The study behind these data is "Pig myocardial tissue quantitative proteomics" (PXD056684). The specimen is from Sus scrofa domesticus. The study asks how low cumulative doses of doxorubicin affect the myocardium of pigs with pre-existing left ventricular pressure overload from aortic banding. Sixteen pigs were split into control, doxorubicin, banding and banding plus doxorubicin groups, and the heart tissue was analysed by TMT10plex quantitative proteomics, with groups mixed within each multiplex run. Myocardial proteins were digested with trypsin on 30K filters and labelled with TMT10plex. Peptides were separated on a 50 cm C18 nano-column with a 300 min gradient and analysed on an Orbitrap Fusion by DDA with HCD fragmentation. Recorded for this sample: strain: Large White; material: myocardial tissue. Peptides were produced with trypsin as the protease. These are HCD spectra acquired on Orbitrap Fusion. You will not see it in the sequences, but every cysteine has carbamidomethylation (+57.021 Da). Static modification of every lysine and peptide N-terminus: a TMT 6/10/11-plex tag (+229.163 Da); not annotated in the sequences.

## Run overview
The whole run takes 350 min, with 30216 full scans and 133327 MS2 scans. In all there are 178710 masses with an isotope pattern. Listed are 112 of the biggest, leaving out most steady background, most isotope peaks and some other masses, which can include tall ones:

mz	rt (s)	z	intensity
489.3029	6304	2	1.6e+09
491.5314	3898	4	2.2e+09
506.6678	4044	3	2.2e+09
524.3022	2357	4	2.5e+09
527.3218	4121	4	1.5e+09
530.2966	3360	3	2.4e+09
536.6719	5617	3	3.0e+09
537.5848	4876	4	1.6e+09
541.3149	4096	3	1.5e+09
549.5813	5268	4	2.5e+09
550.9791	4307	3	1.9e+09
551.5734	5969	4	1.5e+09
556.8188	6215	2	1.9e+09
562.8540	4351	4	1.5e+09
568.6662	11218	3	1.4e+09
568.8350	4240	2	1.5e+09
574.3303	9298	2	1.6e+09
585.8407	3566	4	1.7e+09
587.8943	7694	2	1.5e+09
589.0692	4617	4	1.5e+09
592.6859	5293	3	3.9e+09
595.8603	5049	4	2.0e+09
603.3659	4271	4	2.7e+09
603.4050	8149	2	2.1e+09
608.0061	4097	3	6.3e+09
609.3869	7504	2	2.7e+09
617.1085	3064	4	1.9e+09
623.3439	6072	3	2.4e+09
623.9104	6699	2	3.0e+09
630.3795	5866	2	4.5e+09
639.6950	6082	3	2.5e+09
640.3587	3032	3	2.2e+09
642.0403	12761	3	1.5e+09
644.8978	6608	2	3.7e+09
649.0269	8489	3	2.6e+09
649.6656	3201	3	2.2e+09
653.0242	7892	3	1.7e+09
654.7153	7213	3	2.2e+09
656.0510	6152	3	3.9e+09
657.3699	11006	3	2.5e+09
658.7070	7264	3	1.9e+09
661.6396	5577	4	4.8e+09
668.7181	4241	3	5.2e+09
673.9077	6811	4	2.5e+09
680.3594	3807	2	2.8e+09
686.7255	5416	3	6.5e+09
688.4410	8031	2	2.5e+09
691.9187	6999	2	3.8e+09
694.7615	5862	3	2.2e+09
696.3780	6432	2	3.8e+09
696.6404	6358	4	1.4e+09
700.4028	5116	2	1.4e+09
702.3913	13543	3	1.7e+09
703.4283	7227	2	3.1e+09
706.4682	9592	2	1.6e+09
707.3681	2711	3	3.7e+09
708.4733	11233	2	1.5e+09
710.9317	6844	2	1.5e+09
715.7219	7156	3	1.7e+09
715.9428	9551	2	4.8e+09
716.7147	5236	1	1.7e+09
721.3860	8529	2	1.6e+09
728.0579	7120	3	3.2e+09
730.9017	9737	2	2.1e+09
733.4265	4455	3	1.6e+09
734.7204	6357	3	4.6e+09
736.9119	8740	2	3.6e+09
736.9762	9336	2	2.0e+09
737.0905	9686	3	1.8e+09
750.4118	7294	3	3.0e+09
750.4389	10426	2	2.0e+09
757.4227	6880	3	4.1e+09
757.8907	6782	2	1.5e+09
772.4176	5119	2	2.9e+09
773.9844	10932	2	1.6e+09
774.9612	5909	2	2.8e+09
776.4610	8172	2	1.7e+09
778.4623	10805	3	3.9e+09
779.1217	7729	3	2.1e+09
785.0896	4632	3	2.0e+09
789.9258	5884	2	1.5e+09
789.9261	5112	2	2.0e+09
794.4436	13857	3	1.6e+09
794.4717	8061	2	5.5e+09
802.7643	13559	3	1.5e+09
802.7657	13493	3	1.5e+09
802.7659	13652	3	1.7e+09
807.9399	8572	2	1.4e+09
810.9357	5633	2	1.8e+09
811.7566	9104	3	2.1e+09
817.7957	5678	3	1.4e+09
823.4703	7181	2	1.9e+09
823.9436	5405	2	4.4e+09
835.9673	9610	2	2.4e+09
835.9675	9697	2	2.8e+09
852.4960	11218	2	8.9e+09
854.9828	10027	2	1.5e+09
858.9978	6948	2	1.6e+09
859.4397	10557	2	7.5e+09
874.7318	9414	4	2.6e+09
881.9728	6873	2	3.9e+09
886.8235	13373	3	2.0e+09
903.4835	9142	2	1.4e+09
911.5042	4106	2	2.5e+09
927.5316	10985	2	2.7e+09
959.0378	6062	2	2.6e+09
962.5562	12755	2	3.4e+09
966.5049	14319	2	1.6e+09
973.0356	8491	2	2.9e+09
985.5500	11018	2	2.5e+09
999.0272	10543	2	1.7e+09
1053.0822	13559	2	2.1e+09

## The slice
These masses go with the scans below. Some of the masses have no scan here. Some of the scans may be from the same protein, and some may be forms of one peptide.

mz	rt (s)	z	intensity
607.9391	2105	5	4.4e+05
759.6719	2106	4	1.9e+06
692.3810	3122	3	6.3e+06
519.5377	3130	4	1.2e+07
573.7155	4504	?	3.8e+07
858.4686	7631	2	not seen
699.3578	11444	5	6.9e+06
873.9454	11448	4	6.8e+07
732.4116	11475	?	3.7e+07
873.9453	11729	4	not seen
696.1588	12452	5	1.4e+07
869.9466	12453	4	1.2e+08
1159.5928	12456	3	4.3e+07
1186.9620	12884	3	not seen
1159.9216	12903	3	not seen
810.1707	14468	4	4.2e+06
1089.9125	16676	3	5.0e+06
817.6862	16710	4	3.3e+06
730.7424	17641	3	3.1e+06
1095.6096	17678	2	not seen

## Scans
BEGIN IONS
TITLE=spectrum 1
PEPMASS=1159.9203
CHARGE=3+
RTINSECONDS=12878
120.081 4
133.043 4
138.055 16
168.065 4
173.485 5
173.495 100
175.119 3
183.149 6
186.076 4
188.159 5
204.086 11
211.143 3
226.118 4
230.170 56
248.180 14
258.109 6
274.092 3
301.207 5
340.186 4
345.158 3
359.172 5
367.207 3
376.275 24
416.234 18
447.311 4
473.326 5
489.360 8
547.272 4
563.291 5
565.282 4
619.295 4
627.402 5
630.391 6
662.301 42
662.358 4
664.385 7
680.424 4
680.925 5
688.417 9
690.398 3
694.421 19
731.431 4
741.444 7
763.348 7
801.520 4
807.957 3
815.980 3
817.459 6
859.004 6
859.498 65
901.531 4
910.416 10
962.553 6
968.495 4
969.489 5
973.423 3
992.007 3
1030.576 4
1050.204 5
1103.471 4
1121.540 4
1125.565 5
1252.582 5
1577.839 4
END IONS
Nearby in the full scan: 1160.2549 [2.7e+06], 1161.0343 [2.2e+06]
Fragment assignments: 688.417 -> y4; 817.459 -> y5; 859.498 -> y11²⁺; 301.207 -> b1; 416.234 -> b2; 547.272 -> b3; 662.301 -> b4; 763.348 -> b5; 910.416 -> b6; 359.172 -> internal FPN; 731.431 -> internal PKFE; 901.531 -> internal PKFEAV; 120.081 -> immonium F; 230.170 -> tag ion
Sequence: ADMN[+0.9840]TFPNFTFEDPKFEAVEKPQS, 90%

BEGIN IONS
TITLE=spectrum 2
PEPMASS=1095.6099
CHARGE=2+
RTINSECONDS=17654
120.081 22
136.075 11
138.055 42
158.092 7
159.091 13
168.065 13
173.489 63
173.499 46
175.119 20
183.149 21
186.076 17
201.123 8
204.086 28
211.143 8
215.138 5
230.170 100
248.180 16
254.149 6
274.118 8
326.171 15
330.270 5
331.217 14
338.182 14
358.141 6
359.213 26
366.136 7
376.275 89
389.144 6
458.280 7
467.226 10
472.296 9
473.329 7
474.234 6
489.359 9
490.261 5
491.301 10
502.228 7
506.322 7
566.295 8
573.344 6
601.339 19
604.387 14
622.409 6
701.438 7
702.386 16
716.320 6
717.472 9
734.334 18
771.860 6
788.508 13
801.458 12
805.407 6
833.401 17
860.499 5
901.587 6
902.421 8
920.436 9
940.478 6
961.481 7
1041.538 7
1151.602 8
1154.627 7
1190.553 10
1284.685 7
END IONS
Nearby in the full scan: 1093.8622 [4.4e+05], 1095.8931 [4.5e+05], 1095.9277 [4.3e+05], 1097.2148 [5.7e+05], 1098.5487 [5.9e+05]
Fragment assignments: 376.275 -> y1; 491.301 -> y2; 604.387 -> y3; 717.472 -> y4; 788.508 -> y5; 901.587 -> y6; 359.213 -> b1; 472.296 -> b2; 601.339 -> b3; 702.386 -> b4; 801.458 -> b5; 961.481 -> b6; 1190.553 -> b8; 331.217 -> a1; 573.344 -> a3; 230.170 -> tag ion
Sequence: ELETVCNDVLALLDK, 99%

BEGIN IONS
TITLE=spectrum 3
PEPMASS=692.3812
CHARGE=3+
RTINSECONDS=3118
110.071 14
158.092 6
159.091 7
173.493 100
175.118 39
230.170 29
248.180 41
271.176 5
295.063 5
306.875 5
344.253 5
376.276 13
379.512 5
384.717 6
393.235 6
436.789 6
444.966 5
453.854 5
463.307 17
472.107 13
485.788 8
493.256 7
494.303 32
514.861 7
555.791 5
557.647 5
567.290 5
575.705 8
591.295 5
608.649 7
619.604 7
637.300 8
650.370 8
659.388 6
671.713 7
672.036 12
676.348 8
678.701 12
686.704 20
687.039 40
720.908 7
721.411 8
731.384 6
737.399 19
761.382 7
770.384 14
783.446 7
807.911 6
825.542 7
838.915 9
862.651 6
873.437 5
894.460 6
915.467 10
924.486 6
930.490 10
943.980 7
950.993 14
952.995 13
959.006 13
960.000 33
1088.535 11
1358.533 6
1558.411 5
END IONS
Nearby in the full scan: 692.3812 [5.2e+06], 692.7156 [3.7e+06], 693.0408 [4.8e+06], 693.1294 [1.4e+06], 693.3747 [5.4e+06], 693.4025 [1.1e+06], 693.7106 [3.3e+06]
Fragment assignments: 175.118 -> y1; 731.384 -> y5; 1088.535 -> y8; 436.789 -> b3²⁺; 494.303 -> b4²⁺; 737.399 -> b8²⁺; 894.460 -> b10²⁺; 158.092 -> y1-NH3; 271.176 -> y2-NH3; 485.788 -> b4-NH3²⁺; 686.704 -> p-NH3³⁺; 159.091 -> immonium W; 230.170 -> tag ion; 687.039 -> p-NH3³⁺ 13C
Sequence: RKEDEVEEWQLR, 99%

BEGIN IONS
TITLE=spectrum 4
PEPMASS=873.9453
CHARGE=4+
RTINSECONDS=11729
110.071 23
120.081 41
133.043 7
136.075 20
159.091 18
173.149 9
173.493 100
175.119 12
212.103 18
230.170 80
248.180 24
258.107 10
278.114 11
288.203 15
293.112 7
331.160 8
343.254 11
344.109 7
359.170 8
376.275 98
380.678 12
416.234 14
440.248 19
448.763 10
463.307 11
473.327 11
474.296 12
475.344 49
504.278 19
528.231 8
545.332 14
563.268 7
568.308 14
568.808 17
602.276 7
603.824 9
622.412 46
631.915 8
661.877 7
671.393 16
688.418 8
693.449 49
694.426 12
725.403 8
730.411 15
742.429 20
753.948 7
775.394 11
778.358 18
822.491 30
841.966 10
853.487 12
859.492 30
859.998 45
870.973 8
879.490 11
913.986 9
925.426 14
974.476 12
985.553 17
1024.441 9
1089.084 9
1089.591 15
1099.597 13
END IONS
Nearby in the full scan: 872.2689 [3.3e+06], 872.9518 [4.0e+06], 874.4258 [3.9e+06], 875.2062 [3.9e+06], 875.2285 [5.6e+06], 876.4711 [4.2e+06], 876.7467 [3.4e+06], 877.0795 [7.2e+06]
Against scan 1, this peptide measures about 15.01 Da heavier. Recurring here: scan 1's b2, y4 and y11²⁺. Shifted by that mass: that scan's b5 to 778.358, b6 to 925.426.
Fragment assignments: 331.160 -> y3; 688.418 -> y4; 859.492 -> y11²⁺; 416.234 -> b2; 563.268 -> b3; 778.358 -> b5; 925.426 -> b6; 671.393 -> y4-NH3; 120.081 -> immonium F; 230.170 -> tag ion; 859.998 -> y11²⁺ 13C
Sequence: ADM[+15.9949]NTFPNFTFEDPKFEAVEKPQS, 90%

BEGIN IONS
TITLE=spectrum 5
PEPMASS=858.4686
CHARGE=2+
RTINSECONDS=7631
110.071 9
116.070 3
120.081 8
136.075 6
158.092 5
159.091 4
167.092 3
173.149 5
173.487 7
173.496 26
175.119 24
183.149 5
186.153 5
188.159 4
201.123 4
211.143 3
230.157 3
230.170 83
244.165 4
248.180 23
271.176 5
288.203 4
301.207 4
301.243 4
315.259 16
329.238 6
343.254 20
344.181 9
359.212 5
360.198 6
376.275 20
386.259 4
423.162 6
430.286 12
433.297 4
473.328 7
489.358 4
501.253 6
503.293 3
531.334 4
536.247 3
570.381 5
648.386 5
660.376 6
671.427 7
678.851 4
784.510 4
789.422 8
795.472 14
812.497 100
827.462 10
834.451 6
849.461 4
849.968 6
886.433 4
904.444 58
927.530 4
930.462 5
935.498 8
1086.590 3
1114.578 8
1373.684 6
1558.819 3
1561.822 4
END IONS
Fragment assignments: 175.119 -> y1; 288.203 -> y2; 503.293 -> y4; 812.497 -> y7; 927.530 -> y8; 1373.684 -> y12; 343.254 -> b1; 430.286 -> b2; 531.334 -> b3; 660.376 -> b4; 789.422 -> b5; 904.444 -> b6; 1114.578 -> b8; 158.092 -> y1-NH3; 271.176 -> y2-NH3; 795.472 -> y7-NH3; 886.433 -> b6-H2O; 315.259 -> a1; 1086.590 -> a8; 849.461 -> p-H2O²⁺; 183.149 -> internal PL-CO; 201.123 -> internal SL; 211.143 -> internal PL; 230.170 -> tag ion; 849.968 -> p-H2O²⁺ 13C
Sequence: LSTEEDPLVQSLR, 99%

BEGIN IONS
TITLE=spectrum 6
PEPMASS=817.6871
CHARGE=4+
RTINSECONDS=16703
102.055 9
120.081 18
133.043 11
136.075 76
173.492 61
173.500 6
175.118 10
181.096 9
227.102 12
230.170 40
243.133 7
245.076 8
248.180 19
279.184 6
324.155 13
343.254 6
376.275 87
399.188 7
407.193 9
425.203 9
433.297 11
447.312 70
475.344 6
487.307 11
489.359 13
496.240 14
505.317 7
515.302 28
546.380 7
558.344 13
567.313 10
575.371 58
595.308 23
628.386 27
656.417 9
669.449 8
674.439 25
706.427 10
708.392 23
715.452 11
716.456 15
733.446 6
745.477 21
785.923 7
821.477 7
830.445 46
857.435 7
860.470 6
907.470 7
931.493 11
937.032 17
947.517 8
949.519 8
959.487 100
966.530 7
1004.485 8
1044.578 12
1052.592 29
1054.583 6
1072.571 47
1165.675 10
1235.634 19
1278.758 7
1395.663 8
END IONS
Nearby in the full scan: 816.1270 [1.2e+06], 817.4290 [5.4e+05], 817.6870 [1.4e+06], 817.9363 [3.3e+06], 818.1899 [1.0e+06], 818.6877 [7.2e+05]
Fragment assignments: 376.275 -> y1; 447.312 -> y2; 575.371 -> y3; 674.439 -> y4; 745.477 -> y5; 1052.592 -> y8; 1165.675 -> y9; 1278.758 -> y10; 937.032 -> y16²⁺; 515.302 -> b3; 628.386 -> b4; 830.445 -> b6; 959.487 -> b7; 1072.571 -> b8; 1235.634 -> b9; 1395.663 -> b10; 558.344 -> y3-NH3; 487.307 -> a3; 931.493 -> a7; 1044.578 -> a8; 227.102 -> internal PE; 243.133 -> internal EI; 245.076 -> internal DE; 324.155 -> internal PPE; 399.188 -> internal PETA; 425.203 -> internal PPET; 496.240 -> internal PPETA; 595.308 -> internal PPETAV; 102.055 -> immonium E; 133.043 -> immonium C(cam); 136.075 -> immonium Y; 230.170 -> tag ion
Sequence: DGILSDEIYCPPETAVLLGSYAVQAK, 99%

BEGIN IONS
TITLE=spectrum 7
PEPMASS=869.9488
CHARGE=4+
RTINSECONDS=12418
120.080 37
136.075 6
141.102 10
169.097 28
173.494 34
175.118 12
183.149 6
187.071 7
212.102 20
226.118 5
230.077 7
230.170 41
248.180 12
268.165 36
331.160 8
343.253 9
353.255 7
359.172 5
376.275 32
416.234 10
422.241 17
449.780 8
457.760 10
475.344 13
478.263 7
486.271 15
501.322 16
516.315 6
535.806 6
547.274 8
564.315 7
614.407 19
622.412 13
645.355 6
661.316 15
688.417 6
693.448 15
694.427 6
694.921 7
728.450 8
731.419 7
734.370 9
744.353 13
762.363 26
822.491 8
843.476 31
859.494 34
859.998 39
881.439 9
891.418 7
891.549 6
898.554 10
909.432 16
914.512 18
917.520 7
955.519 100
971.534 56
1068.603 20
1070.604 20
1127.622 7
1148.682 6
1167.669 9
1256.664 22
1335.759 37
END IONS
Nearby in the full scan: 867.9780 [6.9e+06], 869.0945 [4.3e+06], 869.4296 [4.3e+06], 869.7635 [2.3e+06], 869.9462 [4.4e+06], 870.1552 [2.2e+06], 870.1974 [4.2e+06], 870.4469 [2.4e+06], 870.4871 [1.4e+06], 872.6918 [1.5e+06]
Compared with scan 1, this peptide measures about 0.97 Da lighter. Recurring here: scan 1's b2, b3, y4 and y11²⁺. Moved by the same mass: that scan's b4 to 661.316, b5 to 762.363, b6 to 909.432.
Fragment assignments: 331.160 -> y3; 688.417 -> y4; 859.494 -> y11²⁺; 416.234 -> b2; 547.274 -> b3; 661.316 -> b4; 762.363 -> b5; 909.432 -> b6; 744.353 -> b5-H2O; 891.418 -> b6-H2O; 734.370 -> a5; 881.439 -> a6; 120.080 -> immonium F; 230.170 -> tag ion; 859.998 -> y11²⁺ 13C
Sequence: ADMNTFPNFTFEDPKFEAVEKPQS, 90%

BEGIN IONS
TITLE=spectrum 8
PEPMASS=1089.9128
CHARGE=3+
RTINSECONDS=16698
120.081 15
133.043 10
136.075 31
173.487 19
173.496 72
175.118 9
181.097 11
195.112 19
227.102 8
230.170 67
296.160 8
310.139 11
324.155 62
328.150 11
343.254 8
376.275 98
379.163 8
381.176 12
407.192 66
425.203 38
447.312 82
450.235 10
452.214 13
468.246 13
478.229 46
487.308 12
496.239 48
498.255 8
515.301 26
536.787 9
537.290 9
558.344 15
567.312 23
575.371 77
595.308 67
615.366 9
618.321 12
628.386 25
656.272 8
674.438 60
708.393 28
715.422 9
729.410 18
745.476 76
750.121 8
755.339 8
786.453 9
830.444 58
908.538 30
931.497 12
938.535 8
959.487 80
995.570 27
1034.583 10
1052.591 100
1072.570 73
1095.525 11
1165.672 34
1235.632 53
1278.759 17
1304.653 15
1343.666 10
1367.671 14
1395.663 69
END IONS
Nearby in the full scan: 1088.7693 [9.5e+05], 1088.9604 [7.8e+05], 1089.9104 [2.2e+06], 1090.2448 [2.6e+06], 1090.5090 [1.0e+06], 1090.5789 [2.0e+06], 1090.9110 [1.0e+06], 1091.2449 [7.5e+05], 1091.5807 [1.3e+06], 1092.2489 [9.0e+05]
The same neutral mass as scan 6, in a different charge state and at about the same time. Shared peaks include that scan's y1, y2, y3, y4, y5, y8, y9 and y10.
Fragment assignments: 376.275 -> y1; 447.312 -> y2; 575.371 -> y3; 674.438 -> y4; 745.476 -> y5; 908.538 -> y6; 995.570 -> y7; 1052.591 -> y8; 1165.672 -> y9; 1278.759 -> y10; 515.301 -> b3; 628.386 -> b4; 715.422 -> b5; 830.444 -> b6; 959.487 -> b7; 1072.570 -> b8; 1235.632 -> b9; 1395.663 -> b10; 558.344 -> y3-NH3; 1034.583 -> y8-H2O; 487.308 -> a3; 931.497 -> a7; 1367.671 -> a10; 195.112 -> internal PP; 227.102 -> internal PE; 310.139 -> internal PET-H2O; 324.155 -> internal PPE; 328.150 -> internal PET; 379.163 -> internal GSYA; 425.203 -> internal PPET; 496.239 -> internal PPETA; 498.255 -> internal PETAV; 595.308 -> internal PPETAV; 133.043 -> immonium C(cam); 136.075 -> immonium Y; 230.170 -> tag ion
Sequence: DGILSDEIYCPPETAVLLGSYAVQAK, 99%

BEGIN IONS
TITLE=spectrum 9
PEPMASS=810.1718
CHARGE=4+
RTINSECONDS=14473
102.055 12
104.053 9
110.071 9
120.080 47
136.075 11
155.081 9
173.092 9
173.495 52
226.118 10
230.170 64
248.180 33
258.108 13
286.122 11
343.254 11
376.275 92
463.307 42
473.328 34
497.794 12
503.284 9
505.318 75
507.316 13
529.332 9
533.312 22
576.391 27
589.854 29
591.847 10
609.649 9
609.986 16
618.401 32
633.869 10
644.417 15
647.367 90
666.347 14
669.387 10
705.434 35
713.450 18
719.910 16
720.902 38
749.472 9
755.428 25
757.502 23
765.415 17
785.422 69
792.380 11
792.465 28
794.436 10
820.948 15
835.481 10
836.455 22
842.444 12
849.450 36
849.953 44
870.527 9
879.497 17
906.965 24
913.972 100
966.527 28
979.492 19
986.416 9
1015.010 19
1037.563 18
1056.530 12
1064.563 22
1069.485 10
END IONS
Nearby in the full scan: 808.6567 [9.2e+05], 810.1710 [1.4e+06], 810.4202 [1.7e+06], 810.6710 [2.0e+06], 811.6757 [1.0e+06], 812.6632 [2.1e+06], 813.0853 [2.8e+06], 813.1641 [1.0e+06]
Fragment assignments: none
Sequence: none found

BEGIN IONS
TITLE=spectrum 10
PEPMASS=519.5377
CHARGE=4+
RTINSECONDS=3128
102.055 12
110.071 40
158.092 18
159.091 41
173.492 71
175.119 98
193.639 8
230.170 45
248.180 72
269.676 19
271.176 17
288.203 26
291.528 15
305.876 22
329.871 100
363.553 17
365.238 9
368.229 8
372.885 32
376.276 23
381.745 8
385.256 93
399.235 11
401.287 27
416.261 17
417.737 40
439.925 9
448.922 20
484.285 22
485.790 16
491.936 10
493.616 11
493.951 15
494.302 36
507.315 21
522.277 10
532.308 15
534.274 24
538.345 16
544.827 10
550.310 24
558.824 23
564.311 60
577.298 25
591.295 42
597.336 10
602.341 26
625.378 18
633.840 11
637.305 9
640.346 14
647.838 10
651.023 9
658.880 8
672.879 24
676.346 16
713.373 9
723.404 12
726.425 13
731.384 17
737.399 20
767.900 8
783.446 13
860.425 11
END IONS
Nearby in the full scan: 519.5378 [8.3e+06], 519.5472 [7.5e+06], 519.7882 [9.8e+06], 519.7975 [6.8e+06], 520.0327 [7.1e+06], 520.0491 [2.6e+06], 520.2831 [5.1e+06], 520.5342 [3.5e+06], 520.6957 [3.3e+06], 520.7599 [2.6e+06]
The same neutral mass as scan 3, in a different charge state and at about the same time. Shared peaks include scan 3's b4²⁺, b8²⁺, y1 and y5.
Fragment assignments: 175.119 -> y1; 288.203 -> y2; 416.261 -> y3; 602.341 -> y4; 731.384 -> y5; 860.425 -> y6; 193.639 -> b1²⁺; 291.528 -> b3³⁺; 494.302 -> b4²⁺; 329.871 -> b4³⁺; 558.824 -> b5²⁺; 372.885 -> b5³⁺; 672.879 -> b7²⁺; 448.922 -> b7³⁺; 737.399 -> b8²⁺; 491.936 -> b8³⁺; 158.092 -> y1-NH3; 271.176 -> y2-NH3; 399.235 -> y3-NH3; 713.373 -> y5-H2O; 485.790 -> b4-NH3²⁺; 550.310 -> b5-NH3²⁺; 102.055 -> immonium E; 159.091 -> immonium W; 230.170 -> tag ion
Sequence: RKEDEVEEWQLR, 99%

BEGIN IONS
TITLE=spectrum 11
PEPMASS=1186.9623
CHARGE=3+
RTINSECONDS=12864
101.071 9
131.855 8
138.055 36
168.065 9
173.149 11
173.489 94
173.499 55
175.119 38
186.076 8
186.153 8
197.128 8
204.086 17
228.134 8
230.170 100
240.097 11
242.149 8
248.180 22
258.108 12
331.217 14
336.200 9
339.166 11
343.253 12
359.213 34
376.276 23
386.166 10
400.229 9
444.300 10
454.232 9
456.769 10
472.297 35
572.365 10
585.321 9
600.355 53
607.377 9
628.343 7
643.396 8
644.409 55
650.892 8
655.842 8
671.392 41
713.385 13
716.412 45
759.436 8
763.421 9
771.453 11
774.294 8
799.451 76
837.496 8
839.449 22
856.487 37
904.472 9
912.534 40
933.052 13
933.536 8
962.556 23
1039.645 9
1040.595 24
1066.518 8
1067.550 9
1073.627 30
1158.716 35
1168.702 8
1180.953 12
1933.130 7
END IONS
Fragment assignments: none
Sequence: no reliable match
Several fragments fit a peptide of similar m/z: ELQAQLQEQQVQVEMDMSKPDLTAALR [z=3] - 175.119 -> y1; 472.297 -> b2; 600.355 -> b3; 644.409 -> y6; 671.392 -> b4; 759.436 -> y7; 799.451 -> b5; 856.487 -> y8; 912.534 -> b6; 1040.595 -> b7

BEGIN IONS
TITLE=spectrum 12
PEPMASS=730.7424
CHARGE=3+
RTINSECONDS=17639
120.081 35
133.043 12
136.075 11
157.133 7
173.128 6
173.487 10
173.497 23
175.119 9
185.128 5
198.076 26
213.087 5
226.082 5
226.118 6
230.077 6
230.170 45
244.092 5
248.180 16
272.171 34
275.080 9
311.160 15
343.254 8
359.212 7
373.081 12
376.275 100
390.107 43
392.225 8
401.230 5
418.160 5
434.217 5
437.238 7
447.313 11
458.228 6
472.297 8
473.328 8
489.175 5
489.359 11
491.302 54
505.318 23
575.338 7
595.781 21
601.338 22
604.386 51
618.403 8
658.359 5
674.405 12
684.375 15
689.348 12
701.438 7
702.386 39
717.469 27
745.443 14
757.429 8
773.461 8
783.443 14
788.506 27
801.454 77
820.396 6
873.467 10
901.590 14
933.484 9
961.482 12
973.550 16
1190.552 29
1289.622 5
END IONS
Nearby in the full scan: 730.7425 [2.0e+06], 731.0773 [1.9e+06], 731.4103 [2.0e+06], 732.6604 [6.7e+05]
Same neutral mass as scan 2, in a different charge state and at about the same time. Shared peaks include scan 2's b6, b8, y1, y2, y3, y4, y5 and y6.
Fragment assignments: 376.275 -> y1; 491.302 -> y2; 604.386 -> y3; 717.469 -> y4; 788.506 -> y5; 901.590 -> y6; 359.212 -> b1; 472.297 -> b2; 601.338 -> b3; 702.386 -> b4; 801.454 -> b5; 961.482 -> b6; 1190.552 -> b8; 1289.622 -> b9; 684.375 -> b4-H2O; 783.443 -> b5-H2O; 773.461 -> a5; 933.484 -> a6; 157.133 -> internal LA-CO; 185.128 -> internal LA; 230.077 -> internal ND; 275.080 -> internal CN; 390.107 -> internal CND; 489.175 -> internal VCND; 133.043 -> immonium C(cam); 230.170 -> tag ion
Sequence: ELETVCNDVLALLDK, 99%

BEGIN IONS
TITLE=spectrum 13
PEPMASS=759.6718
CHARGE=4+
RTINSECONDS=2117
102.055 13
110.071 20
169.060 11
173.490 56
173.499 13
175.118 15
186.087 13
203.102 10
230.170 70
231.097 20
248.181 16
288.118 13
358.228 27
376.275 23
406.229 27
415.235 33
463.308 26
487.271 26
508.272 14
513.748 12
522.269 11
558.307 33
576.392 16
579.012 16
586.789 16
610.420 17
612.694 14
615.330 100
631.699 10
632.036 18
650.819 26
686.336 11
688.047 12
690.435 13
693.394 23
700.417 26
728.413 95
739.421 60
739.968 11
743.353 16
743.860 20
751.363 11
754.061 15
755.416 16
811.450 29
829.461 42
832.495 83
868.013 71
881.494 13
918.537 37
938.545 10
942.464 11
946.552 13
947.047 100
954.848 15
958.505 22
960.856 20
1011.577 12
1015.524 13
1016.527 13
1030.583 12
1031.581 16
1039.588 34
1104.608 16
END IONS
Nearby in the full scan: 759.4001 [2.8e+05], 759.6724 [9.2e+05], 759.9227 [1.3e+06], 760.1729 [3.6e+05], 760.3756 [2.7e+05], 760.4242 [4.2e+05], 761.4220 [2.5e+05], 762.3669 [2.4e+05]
Fragment assignments: 376.275 -> y1; 610.420 -> y4²⁺; 832.495 -> y8²⁺; 868.013 -> y9²⁺; 579.012 -> y9³⁺; 918.537 -> y10²⁺; 612.694 -> y10³⁺; 947.047 -> y11²⁺; 631.699 -> y11³⁺; 1039.588 -> y13²⁺; 693.394 -> y13³⁺; 358.228 -> b1; 487.271 -> b2; 558.307 -> b3; 615.330 -> b4; 728.413 -> b5; 829.461 -> b6; 958.505 -> b7; 1015.524 -> b8; 1030.583 -> y13-H2O²⁺; 811.450 -> b6-H2O; 700.417 -> a5; 755.416 -> p-NH3⁴⁺; 186.087 -> internal GQ; 203.102 -> internal TE-CO; 231.097 -> internal TE; 288.118 -> internal TEG; 102.055 -> immonium E; 230.170 -> tag ion; 632.036 -> y11³⁺ 13C; 1016.527 -> b8 13C
Sequence: QEAGITEGQGTAGEEEEKKK, 99%

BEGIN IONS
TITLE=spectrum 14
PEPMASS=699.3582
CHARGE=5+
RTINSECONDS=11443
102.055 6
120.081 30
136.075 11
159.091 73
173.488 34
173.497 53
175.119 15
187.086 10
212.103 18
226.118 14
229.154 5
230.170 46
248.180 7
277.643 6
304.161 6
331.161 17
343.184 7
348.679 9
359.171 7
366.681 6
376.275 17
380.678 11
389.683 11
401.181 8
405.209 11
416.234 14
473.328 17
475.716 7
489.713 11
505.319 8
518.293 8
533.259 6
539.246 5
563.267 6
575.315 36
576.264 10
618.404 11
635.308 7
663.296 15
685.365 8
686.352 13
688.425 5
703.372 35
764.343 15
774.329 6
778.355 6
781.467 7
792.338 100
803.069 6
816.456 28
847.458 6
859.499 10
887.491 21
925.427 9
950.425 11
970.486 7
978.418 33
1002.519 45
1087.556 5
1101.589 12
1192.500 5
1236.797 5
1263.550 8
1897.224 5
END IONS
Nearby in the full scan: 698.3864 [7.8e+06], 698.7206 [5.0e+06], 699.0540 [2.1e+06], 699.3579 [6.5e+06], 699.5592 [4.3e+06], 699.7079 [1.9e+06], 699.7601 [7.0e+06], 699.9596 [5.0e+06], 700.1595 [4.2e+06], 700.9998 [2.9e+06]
Same neutral mass as scan 4, in a different charge state, but 5 min earlier. Shared peaks include that scan's b2, b3, b5, b6, y3, y4 and y11²⁺.
Fragment assignments: 331.161 -> y3; 688.425 -> y4; 859.499 -> y11²⁺; 416.234 -> b2; 563.267 -> b3; 778.355 -> b5; 925.427 -> b6; 102.055 -> immonium E; 120.081 -> immonium F; 230.170 -> tag ion
Sequence: ADM[+15.9949]NTFPNFTFEDPKFEAVEKPQS, 90%

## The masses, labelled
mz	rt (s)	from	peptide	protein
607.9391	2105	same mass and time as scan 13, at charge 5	QEAGITEGQGTAGEEEEKKK	DENR
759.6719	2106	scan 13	QEAGITEGQGTAGEEEEKKK	DENR
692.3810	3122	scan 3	RKEDEVEEWQLR	Ezrin (A0A480UUL9)
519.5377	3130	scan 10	RKEDEVEEWQLR	Ezrin (A0A480UUL9)
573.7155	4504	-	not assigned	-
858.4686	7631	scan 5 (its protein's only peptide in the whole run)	LSTEEDPLVQSLR	LSS (rests on one peptide)
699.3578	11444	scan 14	ADM[+15.9949]NTFPNFTFEDPKFEAVEKPQS	ATP5PF
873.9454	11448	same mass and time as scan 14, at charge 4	ADM[+15.9949]NTFPNFTFEDPKFEAVEKPQS	ATP5PF
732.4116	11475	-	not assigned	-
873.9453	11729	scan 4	ADM[+15.9949]NTFPNFTFEDPKFEAVEKPQS	ATP5PF
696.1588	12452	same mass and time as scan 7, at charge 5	ADMNTFPNFTFEDPKFEAVEKPQS	ATP5PF
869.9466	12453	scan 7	ADMNTFPNFTFEDPKFEAVEKPQS	ATP5PF
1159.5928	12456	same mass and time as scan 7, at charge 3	ADMNTFPNFTFEDPKFEAVEKPQS	ATP5PF
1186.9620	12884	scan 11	not assigned	-
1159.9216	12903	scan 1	ADMN[+0.9840]TFPNFTFEDPKFEAVEKPQS	ATP5PF
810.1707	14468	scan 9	not assigned	-
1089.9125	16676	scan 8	DGILSDEIYCPPETAVLLGSYAVQAK	Ezrin (A0A480UUL9)
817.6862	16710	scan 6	DGILSDEIYCPPETAVLLGSYAVQAK	Ezrin (A0A480UUL9)
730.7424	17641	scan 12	ELETVCNDVLALLDK	YWHAH
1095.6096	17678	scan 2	ELETVCNDVLALLDK	YWHAH

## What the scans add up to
- Scans 3, 6, 8 and 10: 2 peptides of Ezrin (A0A480UUL9). These scans cover residues 108-133 and 437-448 of its 600 residues.